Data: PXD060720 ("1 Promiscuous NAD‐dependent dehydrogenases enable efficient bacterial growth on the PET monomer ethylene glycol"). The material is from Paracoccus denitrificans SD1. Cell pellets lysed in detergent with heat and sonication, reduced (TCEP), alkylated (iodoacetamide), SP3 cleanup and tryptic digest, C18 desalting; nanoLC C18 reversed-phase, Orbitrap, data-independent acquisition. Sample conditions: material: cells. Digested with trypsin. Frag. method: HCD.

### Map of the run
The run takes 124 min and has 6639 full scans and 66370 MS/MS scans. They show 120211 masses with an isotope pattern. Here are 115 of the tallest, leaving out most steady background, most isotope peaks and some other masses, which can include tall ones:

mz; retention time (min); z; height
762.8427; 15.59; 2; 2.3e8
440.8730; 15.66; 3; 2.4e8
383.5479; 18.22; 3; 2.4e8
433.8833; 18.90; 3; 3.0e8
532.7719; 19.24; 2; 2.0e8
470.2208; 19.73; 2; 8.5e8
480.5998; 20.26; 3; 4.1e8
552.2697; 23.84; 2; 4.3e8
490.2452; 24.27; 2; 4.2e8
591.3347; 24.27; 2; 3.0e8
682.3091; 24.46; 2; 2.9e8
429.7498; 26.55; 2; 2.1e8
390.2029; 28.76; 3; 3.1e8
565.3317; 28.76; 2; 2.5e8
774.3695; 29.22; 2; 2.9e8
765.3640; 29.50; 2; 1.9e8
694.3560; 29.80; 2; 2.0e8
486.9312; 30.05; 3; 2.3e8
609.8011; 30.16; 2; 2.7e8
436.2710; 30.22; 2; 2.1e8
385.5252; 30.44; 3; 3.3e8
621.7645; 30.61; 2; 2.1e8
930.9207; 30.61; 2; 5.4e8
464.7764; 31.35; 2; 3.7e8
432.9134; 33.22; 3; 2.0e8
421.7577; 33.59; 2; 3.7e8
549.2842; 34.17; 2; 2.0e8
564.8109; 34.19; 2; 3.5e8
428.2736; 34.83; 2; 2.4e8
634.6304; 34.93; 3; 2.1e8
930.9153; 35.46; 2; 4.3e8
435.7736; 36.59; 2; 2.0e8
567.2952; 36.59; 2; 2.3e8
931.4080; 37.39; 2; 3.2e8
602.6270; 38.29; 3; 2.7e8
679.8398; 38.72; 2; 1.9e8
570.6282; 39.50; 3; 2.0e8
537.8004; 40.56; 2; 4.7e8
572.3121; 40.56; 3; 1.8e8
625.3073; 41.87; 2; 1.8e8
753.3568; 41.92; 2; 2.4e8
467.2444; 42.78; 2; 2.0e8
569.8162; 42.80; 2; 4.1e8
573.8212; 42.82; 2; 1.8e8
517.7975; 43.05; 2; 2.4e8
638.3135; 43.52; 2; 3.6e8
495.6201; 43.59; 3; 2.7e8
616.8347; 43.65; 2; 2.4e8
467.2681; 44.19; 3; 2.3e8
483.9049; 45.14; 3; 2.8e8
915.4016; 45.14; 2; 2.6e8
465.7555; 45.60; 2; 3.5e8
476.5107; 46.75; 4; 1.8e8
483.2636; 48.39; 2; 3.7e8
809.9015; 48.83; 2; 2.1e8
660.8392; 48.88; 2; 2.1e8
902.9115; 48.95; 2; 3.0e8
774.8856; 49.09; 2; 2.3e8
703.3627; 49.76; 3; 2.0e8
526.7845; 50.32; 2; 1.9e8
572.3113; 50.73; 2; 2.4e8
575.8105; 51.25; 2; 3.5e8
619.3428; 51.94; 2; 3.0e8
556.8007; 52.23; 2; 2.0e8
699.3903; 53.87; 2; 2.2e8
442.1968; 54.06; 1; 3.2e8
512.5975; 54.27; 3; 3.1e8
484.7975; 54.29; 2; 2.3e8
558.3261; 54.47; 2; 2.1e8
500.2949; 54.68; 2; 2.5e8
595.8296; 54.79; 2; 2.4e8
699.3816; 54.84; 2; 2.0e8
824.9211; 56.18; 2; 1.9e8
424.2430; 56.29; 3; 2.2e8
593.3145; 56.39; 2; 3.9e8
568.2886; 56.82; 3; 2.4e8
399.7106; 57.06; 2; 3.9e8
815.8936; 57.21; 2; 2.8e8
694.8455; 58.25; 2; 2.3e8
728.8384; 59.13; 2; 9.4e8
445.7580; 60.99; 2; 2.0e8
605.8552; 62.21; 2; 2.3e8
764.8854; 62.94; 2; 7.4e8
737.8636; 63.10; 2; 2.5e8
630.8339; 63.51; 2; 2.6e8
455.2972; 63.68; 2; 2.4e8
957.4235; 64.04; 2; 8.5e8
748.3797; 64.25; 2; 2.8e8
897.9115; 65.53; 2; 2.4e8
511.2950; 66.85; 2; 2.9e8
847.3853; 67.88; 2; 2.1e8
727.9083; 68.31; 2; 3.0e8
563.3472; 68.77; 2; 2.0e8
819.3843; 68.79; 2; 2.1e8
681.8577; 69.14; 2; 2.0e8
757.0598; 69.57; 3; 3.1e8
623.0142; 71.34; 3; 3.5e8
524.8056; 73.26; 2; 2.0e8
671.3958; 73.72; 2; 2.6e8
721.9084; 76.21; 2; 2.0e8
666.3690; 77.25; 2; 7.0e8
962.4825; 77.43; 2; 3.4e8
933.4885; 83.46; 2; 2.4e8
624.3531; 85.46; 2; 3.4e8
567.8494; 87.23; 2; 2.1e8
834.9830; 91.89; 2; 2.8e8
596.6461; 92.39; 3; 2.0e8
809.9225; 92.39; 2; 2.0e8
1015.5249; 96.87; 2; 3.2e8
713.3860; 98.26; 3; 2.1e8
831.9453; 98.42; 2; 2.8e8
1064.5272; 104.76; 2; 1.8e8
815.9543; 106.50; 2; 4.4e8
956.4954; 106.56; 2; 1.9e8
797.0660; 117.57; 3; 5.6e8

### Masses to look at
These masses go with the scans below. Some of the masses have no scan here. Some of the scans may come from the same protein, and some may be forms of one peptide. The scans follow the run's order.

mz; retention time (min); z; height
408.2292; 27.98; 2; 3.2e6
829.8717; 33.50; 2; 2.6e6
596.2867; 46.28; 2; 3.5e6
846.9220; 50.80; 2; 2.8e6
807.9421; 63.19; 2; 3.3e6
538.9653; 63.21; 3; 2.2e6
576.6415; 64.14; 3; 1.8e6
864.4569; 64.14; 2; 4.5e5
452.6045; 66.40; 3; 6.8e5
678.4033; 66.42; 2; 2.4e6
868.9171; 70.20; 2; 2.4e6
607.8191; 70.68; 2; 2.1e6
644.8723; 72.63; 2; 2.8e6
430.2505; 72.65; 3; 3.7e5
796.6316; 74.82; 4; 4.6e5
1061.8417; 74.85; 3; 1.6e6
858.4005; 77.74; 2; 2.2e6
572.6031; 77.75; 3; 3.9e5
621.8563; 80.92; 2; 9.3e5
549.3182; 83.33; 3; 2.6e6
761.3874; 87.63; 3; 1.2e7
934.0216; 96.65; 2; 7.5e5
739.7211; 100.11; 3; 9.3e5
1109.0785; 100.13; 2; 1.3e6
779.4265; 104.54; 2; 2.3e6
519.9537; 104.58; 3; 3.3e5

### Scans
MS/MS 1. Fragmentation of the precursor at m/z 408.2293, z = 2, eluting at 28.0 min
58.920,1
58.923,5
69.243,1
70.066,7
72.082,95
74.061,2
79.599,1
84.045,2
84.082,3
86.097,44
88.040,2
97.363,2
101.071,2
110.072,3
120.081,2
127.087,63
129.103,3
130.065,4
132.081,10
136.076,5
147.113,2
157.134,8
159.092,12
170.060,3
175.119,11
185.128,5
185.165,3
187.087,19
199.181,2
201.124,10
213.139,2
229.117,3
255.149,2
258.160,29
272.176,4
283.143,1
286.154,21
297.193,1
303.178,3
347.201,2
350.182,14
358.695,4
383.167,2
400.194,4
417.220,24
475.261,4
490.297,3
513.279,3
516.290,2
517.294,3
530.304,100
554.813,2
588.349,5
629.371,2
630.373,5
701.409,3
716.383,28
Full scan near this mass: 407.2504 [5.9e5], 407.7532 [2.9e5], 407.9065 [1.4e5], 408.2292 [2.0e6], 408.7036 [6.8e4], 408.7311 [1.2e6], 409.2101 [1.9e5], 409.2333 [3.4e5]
Sequence: none found

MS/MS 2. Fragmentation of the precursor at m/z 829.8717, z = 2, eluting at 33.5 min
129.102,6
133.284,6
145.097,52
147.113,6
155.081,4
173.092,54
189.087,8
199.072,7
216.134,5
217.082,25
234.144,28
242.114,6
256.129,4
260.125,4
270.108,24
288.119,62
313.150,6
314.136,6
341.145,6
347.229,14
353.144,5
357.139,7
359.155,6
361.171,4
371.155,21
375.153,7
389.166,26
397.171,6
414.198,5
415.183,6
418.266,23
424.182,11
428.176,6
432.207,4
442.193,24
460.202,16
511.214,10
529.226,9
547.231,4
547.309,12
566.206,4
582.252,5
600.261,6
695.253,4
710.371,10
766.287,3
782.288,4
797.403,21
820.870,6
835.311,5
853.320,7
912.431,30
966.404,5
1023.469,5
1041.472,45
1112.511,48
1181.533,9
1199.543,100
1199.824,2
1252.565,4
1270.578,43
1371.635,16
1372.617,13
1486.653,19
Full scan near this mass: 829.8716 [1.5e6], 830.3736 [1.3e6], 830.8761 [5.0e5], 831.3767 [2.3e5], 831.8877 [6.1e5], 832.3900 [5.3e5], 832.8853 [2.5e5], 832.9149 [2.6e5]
Sequence: TADTASAEDSYEALSK (0.99)
Source protein: Chaperone protein ClpB (clpB, A1AY35)
Identified fragments: 129.10 (y1-H2O), 145.10 (a2), 147.11 (y1), 155.08 (b2-H2O), 173.09 (b2), 189.09 (internal-DT-CO), 199.07 (internal-DT-H2O), 216.13 (y2-H2O), 217.08 (internal-DT), 234.14 (y2), 260.13 (a3), 270.11 (b3-H2O), 288.12 (b3), 347.23 (y3), 359.16 (internal-ADTA), 361.17 (a4), 371.16 (b4-H2O), 375.15 (internal-DTAS), 389.17 (b4), 418.27 (y4), 432.21 (a5), 442.19 (b5-H2O), 460.20 (b5), 529.23 (b6-H2O), 547.23 (b6), 547.31 (y5), 600.26 (b7-H2O), 710.37 (y6), 797.40 (y7), 820.87 (parent-H2O²⁺), 912.43 (y8), 1023.47 (y9-H2O), 1041.47 (y9), 1112.51 (y10), 1181.53 (y11-H2O), 1199.54 (y11), 1252.57 (y12-H2O), 1270.58 (y12), 1371.64 (y13), 1486.65 (y14)

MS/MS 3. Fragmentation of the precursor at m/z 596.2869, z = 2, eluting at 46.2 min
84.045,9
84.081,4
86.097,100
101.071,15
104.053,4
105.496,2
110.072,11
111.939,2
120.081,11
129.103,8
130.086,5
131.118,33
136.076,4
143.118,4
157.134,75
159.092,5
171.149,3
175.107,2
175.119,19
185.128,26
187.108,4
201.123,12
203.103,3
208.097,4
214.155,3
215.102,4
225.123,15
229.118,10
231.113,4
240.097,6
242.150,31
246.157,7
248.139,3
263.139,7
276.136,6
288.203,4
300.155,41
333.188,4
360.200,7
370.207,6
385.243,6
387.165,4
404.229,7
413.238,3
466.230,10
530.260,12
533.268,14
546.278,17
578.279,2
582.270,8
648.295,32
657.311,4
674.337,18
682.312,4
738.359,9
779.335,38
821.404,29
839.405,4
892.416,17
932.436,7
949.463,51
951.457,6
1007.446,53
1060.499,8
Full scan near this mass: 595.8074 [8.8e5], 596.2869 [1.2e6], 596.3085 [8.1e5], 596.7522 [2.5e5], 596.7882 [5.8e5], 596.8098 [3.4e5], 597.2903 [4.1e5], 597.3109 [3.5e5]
Sequence: AIDLMDEAASR (0.99)
Source protein: Chaperone protein ClpB (clpB, A1AY35)
Identified fragments: 84.05 (imm E-H2O), 86.10 (imm L/I), 104.05 (imm M), 157.13 (a2), 175.12 (y1), 185.13 (b2), 201.12 (internal-ID-CO), 229.12 (internal-ID), 300.16 (b3), 333.19 (y3), 385.24 (a4), 404.23 (y4), 413.24 (b4), 533.27 (y5), 648.30 (y6), 779.34 (y7), 892.42 (y8), 1007.45 (y9)
Probable co-eluting peptide: LQQFQWNAR [z=2] - 242.15 (b2), 246.16 (y2), 360.20 (y3), 370.21 (b3), 546.28 (y4), 674.34 (y5), 821.40 (y6), 949.46 (y7)

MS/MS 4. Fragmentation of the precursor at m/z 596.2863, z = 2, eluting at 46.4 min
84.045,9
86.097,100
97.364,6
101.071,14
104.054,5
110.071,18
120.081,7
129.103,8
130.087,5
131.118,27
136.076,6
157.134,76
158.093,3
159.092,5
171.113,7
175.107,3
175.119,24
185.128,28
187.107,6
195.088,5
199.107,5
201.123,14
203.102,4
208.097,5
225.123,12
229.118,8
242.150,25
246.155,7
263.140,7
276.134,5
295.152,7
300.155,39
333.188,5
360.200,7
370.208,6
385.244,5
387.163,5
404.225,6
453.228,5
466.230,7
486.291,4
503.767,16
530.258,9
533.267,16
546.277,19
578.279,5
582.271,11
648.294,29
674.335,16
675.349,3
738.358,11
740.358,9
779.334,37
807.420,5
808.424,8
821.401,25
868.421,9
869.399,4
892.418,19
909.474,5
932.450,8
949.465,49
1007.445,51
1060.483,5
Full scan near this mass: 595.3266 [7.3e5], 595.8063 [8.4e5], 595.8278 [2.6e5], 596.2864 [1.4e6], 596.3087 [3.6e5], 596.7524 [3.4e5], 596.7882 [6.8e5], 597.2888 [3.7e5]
The same precursor as scan 3 and at about the same time. The peaks in common include that scan's y1, y3, y4, y5, y6, y7, y8 and y9.
Sequence: AIDLMDEAASR (0.99)
Source protein: Chaperone protein ClpB (clpB, A1AY35)
Identified fragments: 84.05 (imm E-H2O), 86.10 (imm L/I), 104.05 (imm M), 157.13 (a2), 158.09 (y1-NH3), 175.12 (y1), 185.13 (b2), 201.12 (internal-ID-CO), 229.12 (internal-ID), 300.16 (b3), 333.19 (y3), 404.23 (y4), 533.27 (y5), 648.29 (y6), 779.33 (y7), 892.42 (y8), 1007.45 (y9)
Probable co-eluting peptide: LQQFQWNAR [z=2] - 242.15 (b2), 246.16 (y2), 360.20 (y3), 370.21 (b3), 546.28 (y4), 674.34 (y5), 821.40 (y6), 949.47 (y7)

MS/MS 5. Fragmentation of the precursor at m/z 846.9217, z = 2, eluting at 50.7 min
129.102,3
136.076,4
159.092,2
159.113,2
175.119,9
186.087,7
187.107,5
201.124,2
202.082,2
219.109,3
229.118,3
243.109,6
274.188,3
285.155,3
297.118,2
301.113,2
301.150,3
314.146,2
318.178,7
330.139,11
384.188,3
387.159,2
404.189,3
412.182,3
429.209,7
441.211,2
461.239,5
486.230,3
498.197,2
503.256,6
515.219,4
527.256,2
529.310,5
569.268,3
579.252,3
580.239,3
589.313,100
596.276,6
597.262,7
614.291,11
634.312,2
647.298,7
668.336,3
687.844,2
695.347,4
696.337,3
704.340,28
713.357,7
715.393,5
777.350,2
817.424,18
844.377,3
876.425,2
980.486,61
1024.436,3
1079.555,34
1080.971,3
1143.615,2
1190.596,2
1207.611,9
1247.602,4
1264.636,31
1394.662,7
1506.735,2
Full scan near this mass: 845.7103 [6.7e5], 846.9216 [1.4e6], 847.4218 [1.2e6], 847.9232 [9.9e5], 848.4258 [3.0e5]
Sequence: VSGGQGQVYIDPSMVR (0.99)
Source protein: Chaperone protein ClpB (clpB, A1AY35)
Identified fragments: 136.08 (imm Y), 159.11 (a2), 175.12 (y1), 186.09 (internal-GQ), 187.11 (b2), 201.12 (internal-ID-CO), 202.08 (internal-SGG), 229.12 (internal-ID), 243.11 (internal-GGQ), 274.19 (y2), 285.16 (internal-GQV), 301.15 (b4), 314.15 (internal-QGQ), 330.14 (internal-SGGQ), 412.18 (b5-NH3), 429.21 (b5), 486.23 (b6), 589.31 (y5), 596.28 (b7-H2O), 597.26 (b7-NH3), 614.29 (b7), 687.84 (y12-H2O²⁺), 695.35 (b8-H2O), 696.34 (b8-NH3), 704.34 (y6), 713.36 (b8), 817.42 (y7), 876.43 (b9), 980.49 (y8), 1079.56 (y9), 1190.60 (y10-NH3), 1207.61 (y10), 1247.60 (y11-NH3), 1264.64 (y11), 1506.74 (y14)

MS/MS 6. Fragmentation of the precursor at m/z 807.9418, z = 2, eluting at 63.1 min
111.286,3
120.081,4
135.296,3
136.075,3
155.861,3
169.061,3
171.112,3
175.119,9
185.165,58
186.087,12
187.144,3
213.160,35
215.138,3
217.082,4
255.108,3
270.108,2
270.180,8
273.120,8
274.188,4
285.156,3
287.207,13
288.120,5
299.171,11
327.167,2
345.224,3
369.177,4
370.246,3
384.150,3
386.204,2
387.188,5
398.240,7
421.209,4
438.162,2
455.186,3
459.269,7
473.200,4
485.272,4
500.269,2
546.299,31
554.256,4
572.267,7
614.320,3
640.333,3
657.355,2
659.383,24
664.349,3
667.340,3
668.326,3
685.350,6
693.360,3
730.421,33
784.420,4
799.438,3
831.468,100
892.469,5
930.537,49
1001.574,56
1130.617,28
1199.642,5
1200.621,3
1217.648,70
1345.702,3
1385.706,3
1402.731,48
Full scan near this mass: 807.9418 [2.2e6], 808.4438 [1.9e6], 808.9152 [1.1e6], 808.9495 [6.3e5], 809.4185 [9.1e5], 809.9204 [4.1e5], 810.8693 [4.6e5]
Sequence: VIGQSEAVTAISNAVR (0.99)
Source protein: Chaperone protein ClpB (clpB, A1AY35)
Identified fragments: 171.11 (internal-IG), 175.12 (y1), 185.17 (a2), 186.09 (internal-GQ), 213.16 (b2), 217.08 (internal-SE), 255.11 (internal-GQS-H2O), 270.11 (internal-SEA-H2O), 270.18 (b3), 273.12 (internal-GQS), 274.19 (y2), 285.16 (internal-NAV), 288.12 (internal-SEA), 299.17 (internal-IGQ), 345.22 (y3), 370.25 (a4), 386.20 (internal-IGQS), 387.19 (internal-SEAV), 398.24 (b4), 459.27 (y4), 485.27 (b5), 546.30 (y5), 614.32 (b6), 657.36 (a7), 659.38 (y6), 664.35 (y13-H2O²⁺), 667.34 (b7-H2O), 668.33 (b7-NH3), 685.35 (b7), 693.36 (y14-NH3²⁺), 730.42 (y7), 784.42 (b8), 799.44 (parent-NH3²⁺), 831.47 (y8), 930.54 (y9), 1001.57 (y10), 1130.62 (y11), 1199.64 (y12-H2O), 1200.62 (y12-NH3), 1217.65 (y12), 1345.70 (y13), 1385.71 (y14-NH3), 1402.73 (y14)

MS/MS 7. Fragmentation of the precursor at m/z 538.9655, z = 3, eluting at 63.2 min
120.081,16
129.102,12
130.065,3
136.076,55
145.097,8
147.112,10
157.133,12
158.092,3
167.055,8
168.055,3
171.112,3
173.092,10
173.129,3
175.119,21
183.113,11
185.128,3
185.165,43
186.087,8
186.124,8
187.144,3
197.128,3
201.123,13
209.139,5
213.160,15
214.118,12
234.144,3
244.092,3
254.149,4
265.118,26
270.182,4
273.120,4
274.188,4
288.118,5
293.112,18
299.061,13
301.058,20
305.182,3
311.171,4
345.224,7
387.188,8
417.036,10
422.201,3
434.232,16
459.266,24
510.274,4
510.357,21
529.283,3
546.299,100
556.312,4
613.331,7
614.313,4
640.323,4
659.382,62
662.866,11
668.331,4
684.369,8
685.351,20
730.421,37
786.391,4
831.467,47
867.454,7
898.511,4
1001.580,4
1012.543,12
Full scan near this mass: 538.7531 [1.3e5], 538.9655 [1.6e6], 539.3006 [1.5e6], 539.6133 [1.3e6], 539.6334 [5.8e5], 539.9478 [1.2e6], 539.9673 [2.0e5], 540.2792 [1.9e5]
Same neutral mass as scan 6, in a different charge state and at about the same time. Shared peaks include scan 6's y2, y3, y4, y5, y6, y7, y8 and y10.
Sequence: VIGQSEAVTAISNAVR (0.99)
Source protein: Chaperone protein ClpB (clpB, A1AY35)
Identified fragments: 145.10 (internal-TA-CO), 157.13 (internal-AI-CO), 158.09 (y1-NH3), 171.11 (internal-IG), 173.09 (internal-TA), 173.13 (internal-VT-CO), 175.12 (y1), 183.11 (internal-VT-H2O), 185.13 (internal-AI), 185.17 (a2), 186.09 (internal-GQ), 201.12 (internal-VT), 213.16 (b2), 270.18 (b3), 273.12 (internal-GQS), 274.19 (y2), 288.12 (internal-SEA), 345.22 (y3), 387.19 (internal-SEAV), 459.27 (y4), 546.30 (y5), 614.31 (b6), 659.38 (y6), 668.33 (b7-NH3), 685.35 (b7), 730.42 (y7), 831.47 (y8), 867.45 (b9-H2O), 1001.58 (y10)

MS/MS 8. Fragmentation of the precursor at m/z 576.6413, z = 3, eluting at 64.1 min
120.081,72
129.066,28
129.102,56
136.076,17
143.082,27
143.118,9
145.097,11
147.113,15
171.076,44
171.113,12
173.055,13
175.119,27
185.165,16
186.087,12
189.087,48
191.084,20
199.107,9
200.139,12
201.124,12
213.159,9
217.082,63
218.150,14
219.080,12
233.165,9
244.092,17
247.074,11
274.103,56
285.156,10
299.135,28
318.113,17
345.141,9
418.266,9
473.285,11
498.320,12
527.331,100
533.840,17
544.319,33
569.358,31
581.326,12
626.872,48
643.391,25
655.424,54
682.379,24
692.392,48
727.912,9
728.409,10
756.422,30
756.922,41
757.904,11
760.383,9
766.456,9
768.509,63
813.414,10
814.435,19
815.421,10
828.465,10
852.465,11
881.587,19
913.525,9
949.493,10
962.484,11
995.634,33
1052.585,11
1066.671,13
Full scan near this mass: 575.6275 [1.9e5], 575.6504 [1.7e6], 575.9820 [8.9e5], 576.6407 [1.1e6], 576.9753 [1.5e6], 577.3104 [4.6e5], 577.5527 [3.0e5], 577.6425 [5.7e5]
Sequence: TDGAMDAANLIKPALAR (0.99)
Source protein: Chaperone protein ClpB (clpB, A1AY35)
Identified fragments: 129.07 (internal-GA), 143.08 (internal-AA), 173.06 (internal-DG), 175.12 (y1), 186.09 (internal-AN), 189.09 (a2), 217.08 (b2), 219.08 (internal-MD-CO), 244.09 (internal-DGA), 247.07 (internal-MD), 274.10 (b3), 318.11 (internal-AMD), 345.14 (b4), 498.32 (y9²⁺), 527.33 (y5), 533.84 (y10²⁺), 569.36 (y11²⁺), 626.87 (y12²⁺), 655.42 (y6), 692.39 (y13²⁺), 727.91 (y14²⁺), 728.41 (y14²⁺+i), 756.42 (y15²⁺), 756.92 (y15²⁺+i), 768.51 (y7), 881.59 (y8), 995.63 (y9), 1066.67 (y10)

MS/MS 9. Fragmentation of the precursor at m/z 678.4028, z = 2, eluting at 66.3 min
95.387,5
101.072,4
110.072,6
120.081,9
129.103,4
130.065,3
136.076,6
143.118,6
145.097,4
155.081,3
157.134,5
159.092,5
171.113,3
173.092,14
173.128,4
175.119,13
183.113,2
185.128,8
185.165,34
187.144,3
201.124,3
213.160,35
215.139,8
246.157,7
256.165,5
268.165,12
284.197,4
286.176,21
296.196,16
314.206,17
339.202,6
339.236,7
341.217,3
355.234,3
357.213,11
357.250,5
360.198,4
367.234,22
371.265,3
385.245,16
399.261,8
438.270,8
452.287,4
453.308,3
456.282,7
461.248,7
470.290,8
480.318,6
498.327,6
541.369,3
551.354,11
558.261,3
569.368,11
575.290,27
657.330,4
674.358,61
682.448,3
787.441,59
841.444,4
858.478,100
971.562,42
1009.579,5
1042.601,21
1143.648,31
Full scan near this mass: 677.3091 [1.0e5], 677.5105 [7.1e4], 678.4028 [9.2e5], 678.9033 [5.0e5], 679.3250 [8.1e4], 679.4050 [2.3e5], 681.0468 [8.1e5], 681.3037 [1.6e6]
Sequence: VLTALAIVNTNAR (0.99)
Source protein: Chaperone protein ClpB (clpB, A1AY35)
Identified fragments: 145.10 (internal-TA-CO), 155.08 (internal-TA-H2O), 157.13 (internal-AL-CO), 173.09 (internal-TA), 175.12 (y1), 185.13 (internal-AL), 185.17 (a2), 187.14 (internal-LT-CO), 213.16 (b2), 215.14 (internal-LT), 246.16 (y2), 256.17 (internal-ALA), 268.17 (internal-LTA-H2O), 284.20 (internal-AIV), 286.18 (internal-LTA), 296.20 (b3-H2O), 314.21 (b3), 357.21 (internal-TALA), 357.25 (a4), 360.20 (y3), 367.23 (b4-H2O), 385.25 (b4), 399.26 (internal-LTAL), 461.25 (y4), 480.32 (b5-H2O), 498.33 (b5), 541.37 (a6), 551.35 (b6-H2O), 558.26 (y5-NH3), 569.37 (b6), 575.29 (y5), 657.33 (y6-NH3), 674.36 (y6), 682.45 (b7), 787.44 (y7), 841.44 (y8-NH3), 858.48 (y8), 971.56 (y9), 1042.60 (y10), 1143.65 (y11)

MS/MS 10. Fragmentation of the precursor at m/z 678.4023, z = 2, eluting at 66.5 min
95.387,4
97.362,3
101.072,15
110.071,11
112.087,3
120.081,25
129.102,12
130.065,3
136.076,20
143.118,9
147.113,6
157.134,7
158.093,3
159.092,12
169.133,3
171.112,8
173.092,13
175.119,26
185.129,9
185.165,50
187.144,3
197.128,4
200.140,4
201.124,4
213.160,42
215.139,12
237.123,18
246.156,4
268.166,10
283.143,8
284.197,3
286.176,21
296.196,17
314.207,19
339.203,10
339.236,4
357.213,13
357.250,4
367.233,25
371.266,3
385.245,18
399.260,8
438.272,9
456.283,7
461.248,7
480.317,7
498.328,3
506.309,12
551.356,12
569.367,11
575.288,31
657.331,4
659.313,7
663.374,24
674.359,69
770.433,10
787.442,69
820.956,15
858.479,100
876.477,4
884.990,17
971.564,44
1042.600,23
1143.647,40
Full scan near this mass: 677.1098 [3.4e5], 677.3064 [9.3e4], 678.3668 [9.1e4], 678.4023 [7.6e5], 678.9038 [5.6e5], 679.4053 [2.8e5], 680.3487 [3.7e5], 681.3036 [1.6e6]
The same precursor as scan 9 and at about the same time. Shared peaks include scan 9's y4, y5, y6, y7, y8, y9, y10 and y11.
Sequence: VLTALAIVNTNAR (0.99)
Source protein: Chaperone protein ClpB (clpB, A1AY35)
Identified fragments: 112.09 (imm R-NH3), 157.13 (internal-AL-CO), 158.09 (y1-NH3), 173.09 (internal-TA), 175.12 (y1), 185.13 (internal-AL), 185.17 (a2), 187.14 (internal-LT-CO), 197.13 (internal-LT-H2O), 213.16 (b2), 215.14 (internal-LT), 246.16 (y2), 268.17 (internal-LTA-H2O), 284.20 (internal-AIV), 286.18 (internal-LTA), 296.20 (b3-H2O), 314.21 (b3), 357.21 (internal-TALA), 357.25 (a4), 367.23 (b4-H2O), 385.25 (b4), 399.26 (internal-LTAL), 461.25 (y4), 480.32 (b5-H2O), 498.33 (b5), 551.36 (b6-H2O), 569.37 (b6), 575.29 (y5), 657.33 (y6-NH3), 674.36 (y6), 787.44 (y7), 858.48 (y8), 971.56 (y9), 1042.60 (y10), 1143.65 (y11)

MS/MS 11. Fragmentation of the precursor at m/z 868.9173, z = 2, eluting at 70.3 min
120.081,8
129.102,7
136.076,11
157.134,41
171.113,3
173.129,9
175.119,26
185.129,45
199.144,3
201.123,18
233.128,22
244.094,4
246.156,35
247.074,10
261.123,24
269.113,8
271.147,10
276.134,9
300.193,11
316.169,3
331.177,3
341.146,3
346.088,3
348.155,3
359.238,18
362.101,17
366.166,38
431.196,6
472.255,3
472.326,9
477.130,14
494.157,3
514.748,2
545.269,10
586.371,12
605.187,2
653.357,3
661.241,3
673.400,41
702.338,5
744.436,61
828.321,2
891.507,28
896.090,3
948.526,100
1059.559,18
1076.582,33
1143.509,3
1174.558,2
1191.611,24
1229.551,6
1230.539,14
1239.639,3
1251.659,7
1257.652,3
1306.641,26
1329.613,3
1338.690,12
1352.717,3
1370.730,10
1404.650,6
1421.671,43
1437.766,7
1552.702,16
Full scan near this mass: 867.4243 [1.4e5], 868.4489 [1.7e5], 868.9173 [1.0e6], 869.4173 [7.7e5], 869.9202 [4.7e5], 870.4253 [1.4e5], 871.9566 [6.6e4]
Sequence: ALMDDDQGFASNLIAR (0.99)
Source protein: Chaperone protein ClpB (clpB, A1AY35)
Identified fragments: 120.08 (imm F), 157.13 (a2), 175.12 (y1), 185.13 (b2), 244.09 (internal-DQ), 246.16 (y2), 247.07 (internal-MD), 276.13 (internal-GFA), 316.17 (b3), 346.09 (internal-DDD), 359.24 (y3), 362.10 (internal-MDD), 431.20 (b4), 472.33 (y4), 477.13 (internal-MDDD), 586.37 (y5), 673.40 (y6), 702.34 (y13-H2O²⁺), 744.44 (y7), 828.32 (b8-H2O), 891.51 (y8), 948.53 (y9), 1059.56 (y10-NH3), 1076.58 (y10), 1191.61 (y11), 1306.64 (y12), 1404.65 (y13-NH3), 1421.67 (y13), 1552.70 (y14)

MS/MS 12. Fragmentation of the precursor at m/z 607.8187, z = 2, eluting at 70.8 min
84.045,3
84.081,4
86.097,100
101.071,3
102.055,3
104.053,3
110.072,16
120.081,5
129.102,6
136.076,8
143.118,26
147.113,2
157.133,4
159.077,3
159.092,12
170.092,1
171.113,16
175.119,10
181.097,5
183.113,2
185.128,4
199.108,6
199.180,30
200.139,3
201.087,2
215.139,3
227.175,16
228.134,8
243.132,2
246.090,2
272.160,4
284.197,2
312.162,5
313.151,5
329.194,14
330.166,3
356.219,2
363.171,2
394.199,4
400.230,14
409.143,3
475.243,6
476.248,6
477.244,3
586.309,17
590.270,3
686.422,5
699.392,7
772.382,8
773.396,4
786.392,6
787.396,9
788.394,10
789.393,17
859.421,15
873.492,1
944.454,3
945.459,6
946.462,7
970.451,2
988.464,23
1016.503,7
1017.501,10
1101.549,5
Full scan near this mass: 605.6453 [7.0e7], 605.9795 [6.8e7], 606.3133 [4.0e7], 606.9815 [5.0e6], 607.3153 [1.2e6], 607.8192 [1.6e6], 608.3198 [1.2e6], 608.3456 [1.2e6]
Sequence: ILESWWAPGR (0.99)
Source protein: Yip1 domain-containing protein (Pden_3968, A1B940)
Identified fragments: 84.05 (imm E-H2O), 86.10 (imm L/I), 102.06 (imm E), 159.09 (imm W), 175.12 (y1), 199.18 (a2), 215.14 (internal-LE-CO), 227.18 (b2), 243.13 (internal-LE), 329.19 (y3), 330.17 (internal-LES), 356.22 (b3), 400.23 (y4), 586.31 (y5), 772.38 (y6), 859.42 (y7), 970.45 (y8-H2O), 988.46 (y8), 1101.55 (y9)

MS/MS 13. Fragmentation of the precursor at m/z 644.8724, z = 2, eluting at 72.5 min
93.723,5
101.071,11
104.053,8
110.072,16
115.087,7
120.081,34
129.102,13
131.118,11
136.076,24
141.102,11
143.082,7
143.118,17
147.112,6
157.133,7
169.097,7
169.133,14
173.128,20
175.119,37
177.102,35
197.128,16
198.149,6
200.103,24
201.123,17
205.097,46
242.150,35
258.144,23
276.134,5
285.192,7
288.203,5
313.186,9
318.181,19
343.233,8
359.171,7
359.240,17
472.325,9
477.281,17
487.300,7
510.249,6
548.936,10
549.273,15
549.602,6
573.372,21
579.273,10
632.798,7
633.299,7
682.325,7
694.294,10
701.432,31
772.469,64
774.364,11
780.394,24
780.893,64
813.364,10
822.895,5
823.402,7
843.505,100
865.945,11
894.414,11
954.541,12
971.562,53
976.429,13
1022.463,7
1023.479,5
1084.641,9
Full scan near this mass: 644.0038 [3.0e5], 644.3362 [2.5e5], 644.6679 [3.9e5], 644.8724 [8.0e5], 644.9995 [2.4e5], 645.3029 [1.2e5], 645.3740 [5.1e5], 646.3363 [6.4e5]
Sequence: GFLQAAQTIAIR (0.99)
Source protein: Chaperone protein ClpB (clpB, A1AY35)
Identified fragments: 101.07 (imm Q), 115.09 (internal-AA-CO), 120.08 (imm F), 143.08 (internal-AA), 175.12 (y1), 177.10 (a2), 200.10 (internal-QA), 205.10 (b2), 242.15 (internal-LQ), 288.20 (y2), 313.19 (internal-LQA), 318.18 (b3), 359.24 (y3), 472.33 (y4), 477.28 (y9-H2O²⁺), 573.37 (y5), 701.43 (y6), 772.47 (y7), 843.51 (y8), 954.54 (y9-NH3), 971.56 (y9), 1084.64 (y10)

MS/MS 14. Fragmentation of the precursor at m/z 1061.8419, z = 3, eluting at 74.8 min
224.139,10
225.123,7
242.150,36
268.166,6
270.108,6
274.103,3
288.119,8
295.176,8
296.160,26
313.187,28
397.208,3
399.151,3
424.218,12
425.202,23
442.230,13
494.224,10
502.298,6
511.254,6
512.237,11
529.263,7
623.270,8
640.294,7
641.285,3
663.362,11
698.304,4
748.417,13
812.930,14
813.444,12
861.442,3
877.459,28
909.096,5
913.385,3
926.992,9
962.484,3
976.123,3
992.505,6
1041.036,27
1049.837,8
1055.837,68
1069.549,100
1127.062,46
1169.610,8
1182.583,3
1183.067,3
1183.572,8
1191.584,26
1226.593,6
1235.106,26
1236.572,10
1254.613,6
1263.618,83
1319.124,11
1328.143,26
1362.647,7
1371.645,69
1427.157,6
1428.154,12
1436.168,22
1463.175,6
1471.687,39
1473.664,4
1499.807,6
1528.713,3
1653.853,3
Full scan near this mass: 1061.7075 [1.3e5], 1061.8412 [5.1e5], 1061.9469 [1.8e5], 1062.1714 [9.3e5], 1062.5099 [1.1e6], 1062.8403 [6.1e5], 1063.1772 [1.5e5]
Sequence: QLAESEGSEDGPMVEEAVRPEQIAEVVER (0.99)
Source protein: Chaperone protein ClpB (clpB, A1AY35)
Identified fragments: 224.14 (b2-H2O), 225.12 (b2-NH3), 242.15 (b2), 270.11 (internal-DGP), 274.10 (internal-SEG), 288.12 (internal-AES), 295.18 (b3-H2O), 296.16 (b3-NH3), 313.19 (b3), 399.15 (internal-EDGP), 424.22 (b4-H2O), 425.20 (b4-NH3), 442.23 (b4), 502.30 (y4), 511.25 (b5-H2O), 512.24 (b5-NH3), 529.26 (b5), 640.29 (b6-H2O), 663.36 (y11²⁺), 698.30 (b7-NH3), 748.42 (y13²⁺), 812.93 (y14²⁺), 877.46 (y15²⁺), 913.39 (b9-H2O), 926.99 (y16²⁺), 992.51 (y17²⁺), 1041.04 (y18²⁺), 1055.84 (parent-H2O³⁺), 1069.55 (y19²⁺), 1127.06 (y20²⁺), 1169.61 (y10), 1182.58 (y21-H2O²⁺), 1183.07 (y21-NH3²⁺), 1191.58 (y21²⁺), 1226.59 (y22-NH3²⁺), 1235.11 (y22²⁺), 1254.61 (y23-H2O²⁺), 1263.62 (y23²⁺), 1319.12 (y24-H2O²⁺), 1328.14 (y24²⁺), 1362.65 (y25-H2O²⁺), 1371.65 (y25²⁺), 1427.16 (y26-H2O²⁺), 1436.17 (y26²⁺), 1463.18 (y27-NH3²⁺), 1471.69 (y27²⁺)

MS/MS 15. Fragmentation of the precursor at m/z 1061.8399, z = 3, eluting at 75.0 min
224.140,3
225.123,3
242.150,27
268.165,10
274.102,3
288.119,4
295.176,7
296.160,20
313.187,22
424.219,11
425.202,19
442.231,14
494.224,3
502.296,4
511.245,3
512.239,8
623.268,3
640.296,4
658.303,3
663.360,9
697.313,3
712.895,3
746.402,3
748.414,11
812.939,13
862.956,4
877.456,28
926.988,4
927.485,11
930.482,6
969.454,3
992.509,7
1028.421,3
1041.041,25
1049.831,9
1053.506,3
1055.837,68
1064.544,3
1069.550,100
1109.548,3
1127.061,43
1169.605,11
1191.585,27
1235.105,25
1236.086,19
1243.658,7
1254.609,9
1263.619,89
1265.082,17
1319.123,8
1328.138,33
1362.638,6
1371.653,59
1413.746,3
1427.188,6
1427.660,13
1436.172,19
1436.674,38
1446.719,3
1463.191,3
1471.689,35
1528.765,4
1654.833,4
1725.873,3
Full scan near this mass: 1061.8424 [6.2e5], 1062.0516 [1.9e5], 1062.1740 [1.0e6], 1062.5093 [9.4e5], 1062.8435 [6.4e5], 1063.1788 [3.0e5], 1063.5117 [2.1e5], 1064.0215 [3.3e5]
Same precursor as scan 14 and at about the same time. Shared peaks include scan 14's y20²⁺, y21²⁺, y22²⁺, y23²⁺, y24²⁺, y25²⁺, y26²⁺ and y27²⁺.
Sequence: QLAESEGSEDGPMVEEAVRPEQIAEVVER (0.99)
Source protein: Chaperone protein ClpB (clpB, A1AY35)
Identified fragments: 224.14 (b2-H2O), 225.12 (b2-NH3), 242.15 (b2), 274.10 (internal-SEG), 288.12 (internal-AES), 295.18 (b3-H2O), 296.16 (b3-NH3), 313.19 (b3), 424.22 (b4-H2O), 425.20 (b4-NH3), 442.23 (b4), 502.30 (y4), 511.25 (b5-H2O), 512.24 (b5-NH3), 640.30 (b6-H2O), 658.30 (b6), 663.36 (y11²⁺), 697.31 (b7-H2O), 712.90 (y12²⁺), 748.41 (y13²⁺), 812.94 (y14²⁺), 877.46 (y15²⁺), 926.99 (y16²⁺), 992.51 (y17²⁺), 1028.42 (b10-H2O), 1041.04 (y18²⁺), 1055.84 (parent-H2O³⁺), 1069.55 (y19²⁺), 1127.06 (y20²⁺), 1169.61 (y10), 1191.59 (y21²⁺), 1235.11 (y22²⁺), 1254.61 (y23-H2O²⁺), 1263.62 (y23²⁺), 1319.12 (y24-H2O²⁺), 1328.14 (y24²⁺), 1362.64 (y25-H2O²⁺), 1371.65 (y25²⁺), 1427.66 (y26-NH3²⁺), 1436.17 (y26²⁺), 1436.67 (y26²⁺+i), 1463.19 (y27-NH3²⁺), 1471.69 (y27²⁺)

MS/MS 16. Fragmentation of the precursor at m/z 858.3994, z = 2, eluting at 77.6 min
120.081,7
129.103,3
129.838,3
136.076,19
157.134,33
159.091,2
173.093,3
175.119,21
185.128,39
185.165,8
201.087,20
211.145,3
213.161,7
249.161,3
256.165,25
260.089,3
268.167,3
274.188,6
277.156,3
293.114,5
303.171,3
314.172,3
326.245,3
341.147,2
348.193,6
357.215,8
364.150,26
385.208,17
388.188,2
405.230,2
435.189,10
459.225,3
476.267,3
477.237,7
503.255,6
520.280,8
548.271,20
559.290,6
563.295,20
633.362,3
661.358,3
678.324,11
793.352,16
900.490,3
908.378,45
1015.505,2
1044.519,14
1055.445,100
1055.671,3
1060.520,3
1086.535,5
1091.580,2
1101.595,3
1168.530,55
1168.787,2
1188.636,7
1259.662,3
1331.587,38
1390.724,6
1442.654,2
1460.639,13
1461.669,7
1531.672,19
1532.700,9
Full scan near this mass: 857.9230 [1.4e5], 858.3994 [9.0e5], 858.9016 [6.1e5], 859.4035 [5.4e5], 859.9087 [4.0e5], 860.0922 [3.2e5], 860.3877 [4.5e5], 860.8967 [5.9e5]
Sequence: AIAEYLFDDDSAMVR (0.99)
Source protein: Chaperone protein ClpB (clpB, A1AY35)
Identified fragments: 120.08 (imm F), 136.08 (imm Y), 157.13 (a2), 173.09 (internal-AE-CO), 175.12 (y1), 185.13 (b2), 201.09 (internal-AE), 249.16 (internal-YL-CO), 256.17 (b3), 274.19 (y2), 277.16 (internal-YL), 293.11 (internal-EY), 314.17 (internal-IAE), 357.22 (a4), 364.15 (internal-AEY), 385.21 (b4), 405.23 (y3), 476.27 (y4), 477.24 (internal-IAEY), 520.28 (a5), 548.27 (b5), 563.30 (y5), 633.36 (a6), 661.36 (b6), 678.32 (y6), 793.35 (y7), 908.38 (y8), 1055.45 (y9), 1168.53 (y10), 1331.59 (y11), 1460.64 (y12), 1531.67 (y13)

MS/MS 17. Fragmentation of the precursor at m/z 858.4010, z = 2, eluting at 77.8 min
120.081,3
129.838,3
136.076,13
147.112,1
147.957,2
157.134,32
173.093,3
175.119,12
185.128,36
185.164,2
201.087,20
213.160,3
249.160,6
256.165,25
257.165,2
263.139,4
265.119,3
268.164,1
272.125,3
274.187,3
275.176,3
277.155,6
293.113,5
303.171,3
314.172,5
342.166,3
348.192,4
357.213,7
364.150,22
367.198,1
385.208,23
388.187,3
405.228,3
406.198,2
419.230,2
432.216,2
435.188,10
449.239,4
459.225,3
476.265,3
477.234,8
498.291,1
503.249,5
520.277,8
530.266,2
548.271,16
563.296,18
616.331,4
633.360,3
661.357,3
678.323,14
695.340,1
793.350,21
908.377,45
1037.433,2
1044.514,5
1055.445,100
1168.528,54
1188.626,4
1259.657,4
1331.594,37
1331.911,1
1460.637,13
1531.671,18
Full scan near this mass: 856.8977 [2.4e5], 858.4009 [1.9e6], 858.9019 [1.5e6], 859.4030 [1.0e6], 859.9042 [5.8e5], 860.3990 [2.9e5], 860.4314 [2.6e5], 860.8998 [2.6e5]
The same precursor as scan 16 and at about the same time. Shared peaks include scan 16's y6, y7, y8, y9, y10, y11, y12 and y13.
Sequence: AIAEYLFDDDSAMVR (0.99)
Source protein: Chaperone protein ClpB (clpB, A1AY35)
Identified fragments: 120.08 (imm F), 136.08 (imm Y), 157.13 (a2), 173.09 (internal-AE-CO), 175.12 (y1), 185.13 (b2), 201.09 (internal-AE), 249.16 (internal-YL-CO), 256.17 (b3), 265.12 (internal-EY-CO), 274.19 (y2), 277.16 (internal-YL), 293.11 (internal-EY), 314.17 (internal-IAE), 357.21 (a4), 364.15 (internal-AEY), 367.20 (b4-H2O), 385.21 (b4), 388.19 (internal-EYL-H2O), 405.23 (y3), 406.20 (internal-EYL), 476.27 (y4), 477.23 (internal-IAEY), 520.28 (a5), 530.27 (b5-H2O), 548.27 (b5), 563.30 (y5), 633.36 (a6), 661.36 (b6), 678.32 (y6), 793.35 (y7), 908.38 (y8), 1037.43 (y9-H2O), 1055.45 (y9), 1168.53 (y10), 1331.59 (y11), 1460.64 (y12), 1531.67 (y13)

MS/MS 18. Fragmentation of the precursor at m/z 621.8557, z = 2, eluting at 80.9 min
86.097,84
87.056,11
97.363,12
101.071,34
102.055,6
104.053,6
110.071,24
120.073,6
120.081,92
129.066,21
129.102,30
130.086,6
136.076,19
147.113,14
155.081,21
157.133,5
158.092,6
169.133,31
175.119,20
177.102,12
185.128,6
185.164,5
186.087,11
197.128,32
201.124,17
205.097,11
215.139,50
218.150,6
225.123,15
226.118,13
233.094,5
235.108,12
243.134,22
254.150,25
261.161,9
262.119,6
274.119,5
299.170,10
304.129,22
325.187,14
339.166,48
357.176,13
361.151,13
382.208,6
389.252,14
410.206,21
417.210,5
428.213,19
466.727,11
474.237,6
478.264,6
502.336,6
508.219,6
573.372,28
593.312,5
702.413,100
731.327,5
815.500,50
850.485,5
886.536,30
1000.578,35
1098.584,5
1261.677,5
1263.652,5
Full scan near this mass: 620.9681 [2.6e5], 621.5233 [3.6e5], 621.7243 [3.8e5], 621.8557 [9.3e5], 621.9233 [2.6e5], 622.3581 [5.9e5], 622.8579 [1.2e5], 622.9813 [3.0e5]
Sequence: ELNAIEAIITR (0.99)
Source protein: Two component transcriptional regulator, winged helix family (Pden_1660, A1B2L3)
Identified fragments: 86.10 (imm L/I), 87.06 (imm N), 102.06 (a1), 157.13 (internal-AI-CO), 158.09 (y1-NH3), 175.12 (y1), 185.13 (internal-AI), 186.09 (internal-NA), 215.14 (a2), 225.12 (b2-H2O), 243.13 (b2), 299.17 (internal-LNA), 339.17 (b3-H2O), 357.18 (b3), 389.25 (y3), 410.21 (b4-H2O), 428.21 (b4), 502.34 (y4), 573.37 (y5), 702.41 (y6), 815.50 (y7), 886.54 (y8), 1000.58 (y9)
Probable co-eluting peptide: GAPVPGVASGFDLSEDKLTYTFHLRPEAK [z=5] - 129.07 (b2), 147.11 (y1), 218.15 (y2), 226.12 (b3), 325.19 (b4), 850.49 (y7), 1261.68 (y10)

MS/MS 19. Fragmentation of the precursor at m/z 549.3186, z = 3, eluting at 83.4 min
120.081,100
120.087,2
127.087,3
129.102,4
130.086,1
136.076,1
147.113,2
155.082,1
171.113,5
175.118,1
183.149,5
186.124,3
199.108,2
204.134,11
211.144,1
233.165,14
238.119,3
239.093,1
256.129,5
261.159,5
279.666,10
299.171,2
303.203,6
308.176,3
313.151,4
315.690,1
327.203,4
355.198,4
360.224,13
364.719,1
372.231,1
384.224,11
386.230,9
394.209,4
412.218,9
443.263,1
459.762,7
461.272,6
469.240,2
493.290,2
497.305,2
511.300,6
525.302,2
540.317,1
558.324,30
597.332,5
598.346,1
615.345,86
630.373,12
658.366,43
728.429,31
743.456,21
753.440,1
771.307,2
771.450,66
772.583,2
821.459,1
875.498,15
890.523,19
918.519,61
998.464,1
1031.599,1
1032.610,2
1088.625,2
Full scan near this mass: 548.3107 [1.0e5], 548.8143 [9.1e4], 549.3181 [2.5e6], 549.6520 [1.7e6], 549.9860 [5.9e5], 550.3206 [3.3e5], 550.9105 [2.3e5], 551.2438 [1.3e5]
Sequence: RPLGSFLFLGPTGVGK (0.70); RPIGSFLFLGPTGVGK (0.30)
Source protein: Chaperone protein ClpB (clpB, A1AY35)
Identified fragments, assuming the first: 120.08 (imm F), 127.09 (internal-GP-CO), 129.10 (y1-H2O), 130.09 (y1-NH3), 147.11 (y1), 155.08 (internal-GP), 171.11 (internal-LG), 183.15 (internal-PL-CO), 186.12 (y2-H2O), 199.11 (internal-PT), 204.13 (y2), 211.14 (internal-PL), 233.17 (internal-FL-CO), 238.12 (internal-GPT-H2O), 256.13 (internal-GPT), 261.16 (internal-FL), 279.67 (y6²⁺), 299.17 (y7-H2O²⁺), 303.20 (y3), 308.18 (y7²⁺), 313.15 (internal-GPTG), 355.20 (internal-PLGS), 360.22 (y4), 364.72 (y8²⁺), 386.23 (b7²⁺), 412.22 (internal-PTGVG), 443.26 (y5-H2O), 459.76 (b8²⁺), 461.27 (y5), 493.29 (b5-H2O), 511.30 (b5), 540.32 (y6-H2O), 558.32 (y6), 597.33 (y7-H2O), 615.35 (y7), 630.37 (a6), 658.37 (b6), 728.43 (y8), 743.46 (a7), 753.44 (b7-H2O), 771.45 (b7), 875.50 (y9), 890.52 (a8), 918.52 (b8), 1031.60 (b9), 1032.61 (b9+i), 1088.63 (b10)

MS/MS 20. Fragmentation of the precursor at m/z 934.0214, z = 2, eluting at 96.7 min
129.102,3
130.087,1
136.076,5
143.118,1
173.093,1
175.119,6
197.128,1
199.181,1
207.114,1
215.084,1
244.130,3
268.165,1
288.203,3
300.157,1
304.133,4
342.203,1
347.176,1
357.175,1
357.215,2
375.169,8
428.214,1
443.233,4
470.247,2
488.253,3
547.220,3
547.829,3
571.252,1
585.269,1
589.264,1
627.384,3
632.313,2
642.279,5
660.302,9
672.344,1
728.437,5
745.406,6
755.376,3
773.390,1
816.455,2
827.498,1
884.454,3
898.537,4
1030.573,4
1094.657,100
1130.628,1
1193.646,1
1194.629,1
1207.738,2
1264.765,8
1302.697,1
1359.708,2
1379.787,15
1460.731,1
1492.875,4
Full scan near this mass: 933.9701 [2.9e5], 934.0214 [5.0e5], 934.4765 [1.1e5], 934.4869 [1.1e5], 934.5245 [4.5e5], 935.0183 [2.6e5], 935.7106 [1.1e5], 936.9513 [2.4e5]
Sequence: MTAAIDGIPVAVTPLELR (0.99)
Source protein: Two component transcriptional regulator, winged helix family (Pden_1660, A1B2L3)
Identified fragments: 173.09 (internal-TA), 175.12 (y1), 197.13 (internal-PV), 215.08 (b2-H2O), 244.13 (internal-TAA), 268.17 (internal-GIP), 288.20 (y2), 300.16 (internal-AID), 304.13 (b3), 347.18 (a4), 357.18 (internal-AIDG), 357.22 (internal-TAAI), 375.17 (b4), 470.25 (b5-H2O), 488.25 (b5), 547.83 (y10²⁺), 585.27 (b6-H2O), 627.38 (y5), 660.30 (b7), 728.44 (y6), 755.38 (b8-H2O), 773.39 (b8), 827.50 (y7), 898.54 (y8), 1094.66 (y10), 1207.74 (y11), 1264.77 (y12), 1379.79 (y13), 1492.88 (y14)

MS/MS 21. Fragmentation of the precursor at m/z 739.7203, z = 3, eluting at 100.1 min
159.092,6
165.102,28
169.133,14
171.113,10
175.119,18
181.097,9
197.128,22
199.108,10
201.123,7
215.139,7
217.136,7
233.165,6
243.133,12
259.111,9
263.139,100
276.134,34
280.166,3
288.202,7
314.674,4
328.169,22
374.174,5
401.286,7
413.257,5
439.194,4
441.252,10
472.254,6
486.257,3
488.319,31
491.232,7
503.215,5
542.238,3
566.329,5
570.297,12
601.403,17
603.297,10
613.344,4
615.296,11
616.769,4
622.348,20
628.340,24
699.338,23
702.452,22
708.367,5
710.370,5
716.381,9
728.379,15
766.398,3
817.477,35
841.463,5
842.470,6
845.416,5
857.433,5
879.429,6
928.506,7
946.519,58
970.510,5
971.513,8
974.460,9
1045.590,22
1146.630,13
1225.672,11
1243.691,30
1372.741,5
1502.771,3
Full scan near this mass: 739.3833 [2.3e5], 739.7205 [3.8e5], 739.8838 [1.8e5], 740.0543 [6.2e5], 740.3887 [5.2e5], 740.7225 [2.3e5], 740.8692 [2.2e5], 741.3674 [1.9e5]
Sequence: FQPVMIEEPTVEDTISILR (0.99)
Source protein: Chaperone protein ClpB (clpB, A1AY35)
Identified fragments: 169.13 (internal-PV-CO), 171.11 (internal-PT-CO), 175.12 (y1), 181.10 (internal-PT-H2O), 197.13 (internal-PV), 199.11 (internal-PT), 201.12 (internal-TV), 215.14 (internal-TI), 243.13 (internal-IE), 259.11 (b2-NH3), 276.13 (b2), 288.20 (y2), 328.17 (internal-PVM), 374.17 (internal-MIE), 401.29 (y3), 441.25 (internal-PVMI), 472.25 (b4), 488.32 (y4), 503.22 (internal-MIEE), 570.30 (internal-PVMIE), 601.40 (y5), 603.30 (b5), 613.34 (y11-H2O²⁺), 622.35 (y11²⁺), 699.34 (internal-PVMIEE), 702.45 (y6), 716.38 (b6), 817.48 (y7), 845.42 (b7), 928.51 (y8-H2O), 946.52 (y8), 971.51 (y17²⁺), 974.46 (b8), 1045.59 (y9), 1146.63 (y10), 1225.67 (y11-H2O), 1243.69 (y11), 1372.74 (y12)

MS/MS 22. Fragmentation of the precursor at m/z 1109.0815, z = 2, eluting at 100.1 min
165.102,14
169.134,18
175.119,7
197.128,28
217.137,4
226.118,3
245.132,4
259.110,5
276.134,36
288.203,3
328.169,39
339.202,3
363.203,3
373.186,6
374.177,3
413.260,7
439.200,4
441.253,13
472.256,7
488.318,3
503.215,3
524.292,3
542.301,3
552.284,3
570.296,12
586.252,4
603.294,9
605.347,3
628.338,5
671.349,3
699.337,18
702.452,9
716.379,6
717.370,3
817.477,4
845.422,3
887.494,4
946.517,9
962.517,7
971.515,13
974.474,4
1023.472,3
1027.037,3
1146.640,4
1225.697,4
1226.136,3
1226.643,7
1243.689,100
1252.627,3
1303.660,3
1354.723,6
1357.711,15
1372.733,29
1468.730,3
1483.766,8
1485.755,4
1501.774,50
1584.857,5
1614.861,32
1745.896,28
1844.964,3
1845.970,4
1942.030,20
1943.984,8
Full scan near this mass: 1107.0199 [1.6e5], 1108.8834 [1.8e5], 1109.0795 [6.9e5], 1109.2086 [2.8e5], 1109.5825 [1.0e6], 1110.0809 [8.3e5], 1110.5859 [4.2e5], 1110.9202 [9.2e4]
The same neutral mass as scan 21, in a different charge state and at about the same time. The peaks in common include scan 21's y4, y6, y7, y8, y10, y11, y12 and y17²⁺.
Sequence: FQPVMIEEPTVEDTISILR (0.99)
Source protein: Chaperone protein ClpB (clpB, A1AY35)
Identified fragments: 169.13 (internal-PV-CO), 175.12 (y1), 197.13 (internal-PV), 217.14 (internal-MI-CO), 226.12 (internal-QP), 245.13 (internal-MI), 259.11 (b2-NH3), 276.13 (b2), 288.20 (y2), 328.17 (internal-PVM), 373.19 (b3), 374.18 (internal-MIE), 441.25 (internal-PVMI), 472.26 (b4), 488.32 (y4), 503.22 (internal-MIEE), 570.30 (internal-PVMIE), 603.29 (b5), 699.34 (internal-PVMIEE), 702.45 (y6), 716.38 (b6), 817.48 (y7), 845.42 (b7), 946.52 (y8), 962.52 (y17-H2O²⁺), 971.52 (y17²⁺), 974.47 (b8), 1027.04 (y18-NH3²⁺), 1146.64 (y10), 1243.69 (y11), 1354.72 (y12-H2O), 1372.73 (y12), 1483.77 (y13-H2O), 1501.77 (y13), 1614.86 (y14), 1745.90 (y15), 1844.96 (y16), 1845.97 (y16+i), 1942.03 (y17)

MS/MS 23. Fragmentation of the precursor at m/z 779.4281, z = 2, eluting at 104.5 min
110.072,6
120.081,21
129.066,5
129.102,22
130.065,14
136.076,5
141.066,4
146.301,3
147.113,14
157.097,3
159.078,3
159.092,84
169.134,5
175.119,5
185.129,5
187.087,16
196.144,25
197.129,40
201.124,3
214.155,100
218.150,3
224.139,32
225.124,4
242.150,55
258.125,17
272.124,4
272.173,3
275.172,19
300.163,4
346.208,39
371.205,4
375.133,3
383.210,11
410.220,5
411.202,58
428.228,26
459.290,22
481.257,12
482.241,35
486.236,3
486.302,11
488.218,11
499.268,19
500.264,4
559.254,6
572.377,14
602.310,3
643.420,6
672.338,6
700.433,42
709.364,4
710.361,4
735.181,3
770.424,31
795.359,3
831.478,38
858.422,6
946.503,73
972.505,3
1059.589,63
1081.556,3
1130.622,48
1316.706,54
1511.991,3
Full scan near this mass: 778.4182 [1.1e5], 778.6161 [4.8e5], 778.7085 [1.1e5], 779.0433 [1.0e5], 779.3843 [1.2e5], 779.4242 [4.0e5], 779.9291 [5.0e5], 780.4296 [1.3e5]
Sequence: QLWALDMGALIAGAK (0.99)
Source protein: Chaperone protein ClpB (clpB, A1AY35)
Identified fragments: 129.07 (internal-GA), 129.10 (y1-H2O), 147.11 (y1), 159.09 (imm W), 185.13 (internal-AL), 201.12 (y2-NH3), 214.16 (a2), 218.15 (y2), 224.14 (b2-H2O), 225.12 (b2-NH3), 242.15 (b2), 258.13 (internal-WA), 275.17 (y3), 346.21 (y4), 371.21 (internal-LWA), 375.13 (internal-DMGA), 410.22 (b3-H2O), 411.20 (b3-NH3), 428.23 (b3), 459.29 (y5), 481.26 (b4-H2O), 482.24 (b4-NH3), 486.24 (internal-WALD), 499.27 (b4), 572.38 (y6), 643.42 (y7), 700.43 (y8), 709.36 (b6-H2O), 710.36 (b6-NH3), 770.42 (parent-H2O²⁺), 831.48 (y9), 858.42 (b7), 946.50 (y10), 1059.59 (y11), 1081.56 (b10-H2O), 1130.62 (y12), 1316.71 (y13)

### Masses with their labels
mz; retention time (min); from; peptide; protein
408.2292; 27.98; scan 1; unassigned; -
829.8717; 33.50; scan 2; TADTASAEDSYEALSK; clpB
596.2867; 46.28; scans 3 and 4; AIDLMDEAASR; clpB
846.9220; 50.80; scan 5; VSGGQGQVYIDPSMVR; clpB
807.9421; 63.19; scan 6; VIGQSEAVTAISNAVR; clpB
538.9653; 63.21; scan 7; VIGQSEAVTAISNAVR; clpB
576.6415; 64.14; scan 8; TDGAMDAANLIKPALAR; clpB
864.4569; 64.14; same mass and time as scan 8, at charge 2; TDGAMDAANLIKPALAR; clpB
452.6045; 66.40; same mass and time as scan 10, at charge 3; VLTALAIVNTNAR; clpB
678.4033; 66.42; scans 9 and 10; VLTALAIVNTNAR; clpB
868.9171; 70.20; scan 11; ALMDDDQGFASNLIAR; clpB
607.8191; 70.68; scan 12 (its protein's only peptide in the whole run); ILESWWAPGR; Yip1 domain-containing protein (A1B940) (rests on one peptide)
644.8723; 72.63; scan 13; GFLQAAQTIAIR; clpB
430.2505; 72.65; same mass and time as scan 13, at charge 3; GFLQAAQTIAIR; clpB
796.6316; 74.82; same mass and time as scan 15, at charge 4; QLAESEGSEDGPMVEEAVRPEQIAEVVER; clpB
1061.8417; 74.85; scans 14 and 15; QLAESEGSEDGPMVEEAVRPEQIAEVVER; clpB
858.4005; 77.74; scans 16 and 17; AIAEYLFDDDSAMVR; clpB
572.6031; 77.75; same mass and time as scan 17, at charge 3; AIAEYLFDDDSAMVR; clpB
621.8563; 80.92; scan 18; ELNAIEAIITR; Two component transcriptional regulator, winged helix family (A1B2L3)
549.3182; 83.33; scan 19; RPLGSFLFLGPTGVGK (I or L uncertain); clpB
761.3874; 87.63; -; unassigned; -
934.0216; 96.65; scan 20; MTAAIDGIPVAVTPLELR; Two component transcriptional regulator, winged helix family (A1B2L3)
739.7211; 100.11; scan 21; FQPVMIEEPTVEDTISILR; clpB
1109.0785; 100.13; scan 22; FQPVMIEEPTVEDTISILR; clpB
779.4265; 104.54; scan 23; QLWALDMGALIAGAK; clpB
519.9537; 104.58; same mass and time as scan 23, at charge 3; QLWALDMGALIAGAK; clpB

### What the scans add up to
- Scans 2, 3, 4, 5, 6, 7, 8, 9, 10, 11, 13, 14, 15, 16, 17, 19, 21, 22 and 23: 13 peptides of Chaperone protein ClpB (clpB, A1AY35). These scans cover residues 12-23, 37-52, 74-89, 111-123, 148-163, 236-250, 289-305, 333-351, 390-400, 512-540, 568-583, 594-609 and 615-629 of its 875 residues.
- Scans 18 and 20: 2 peptides of Two component transcriptional regulator, winged helix family (Pden_1660, A1B2L3). These scans cover residues 139-156 and 186-196 of its 227 residues.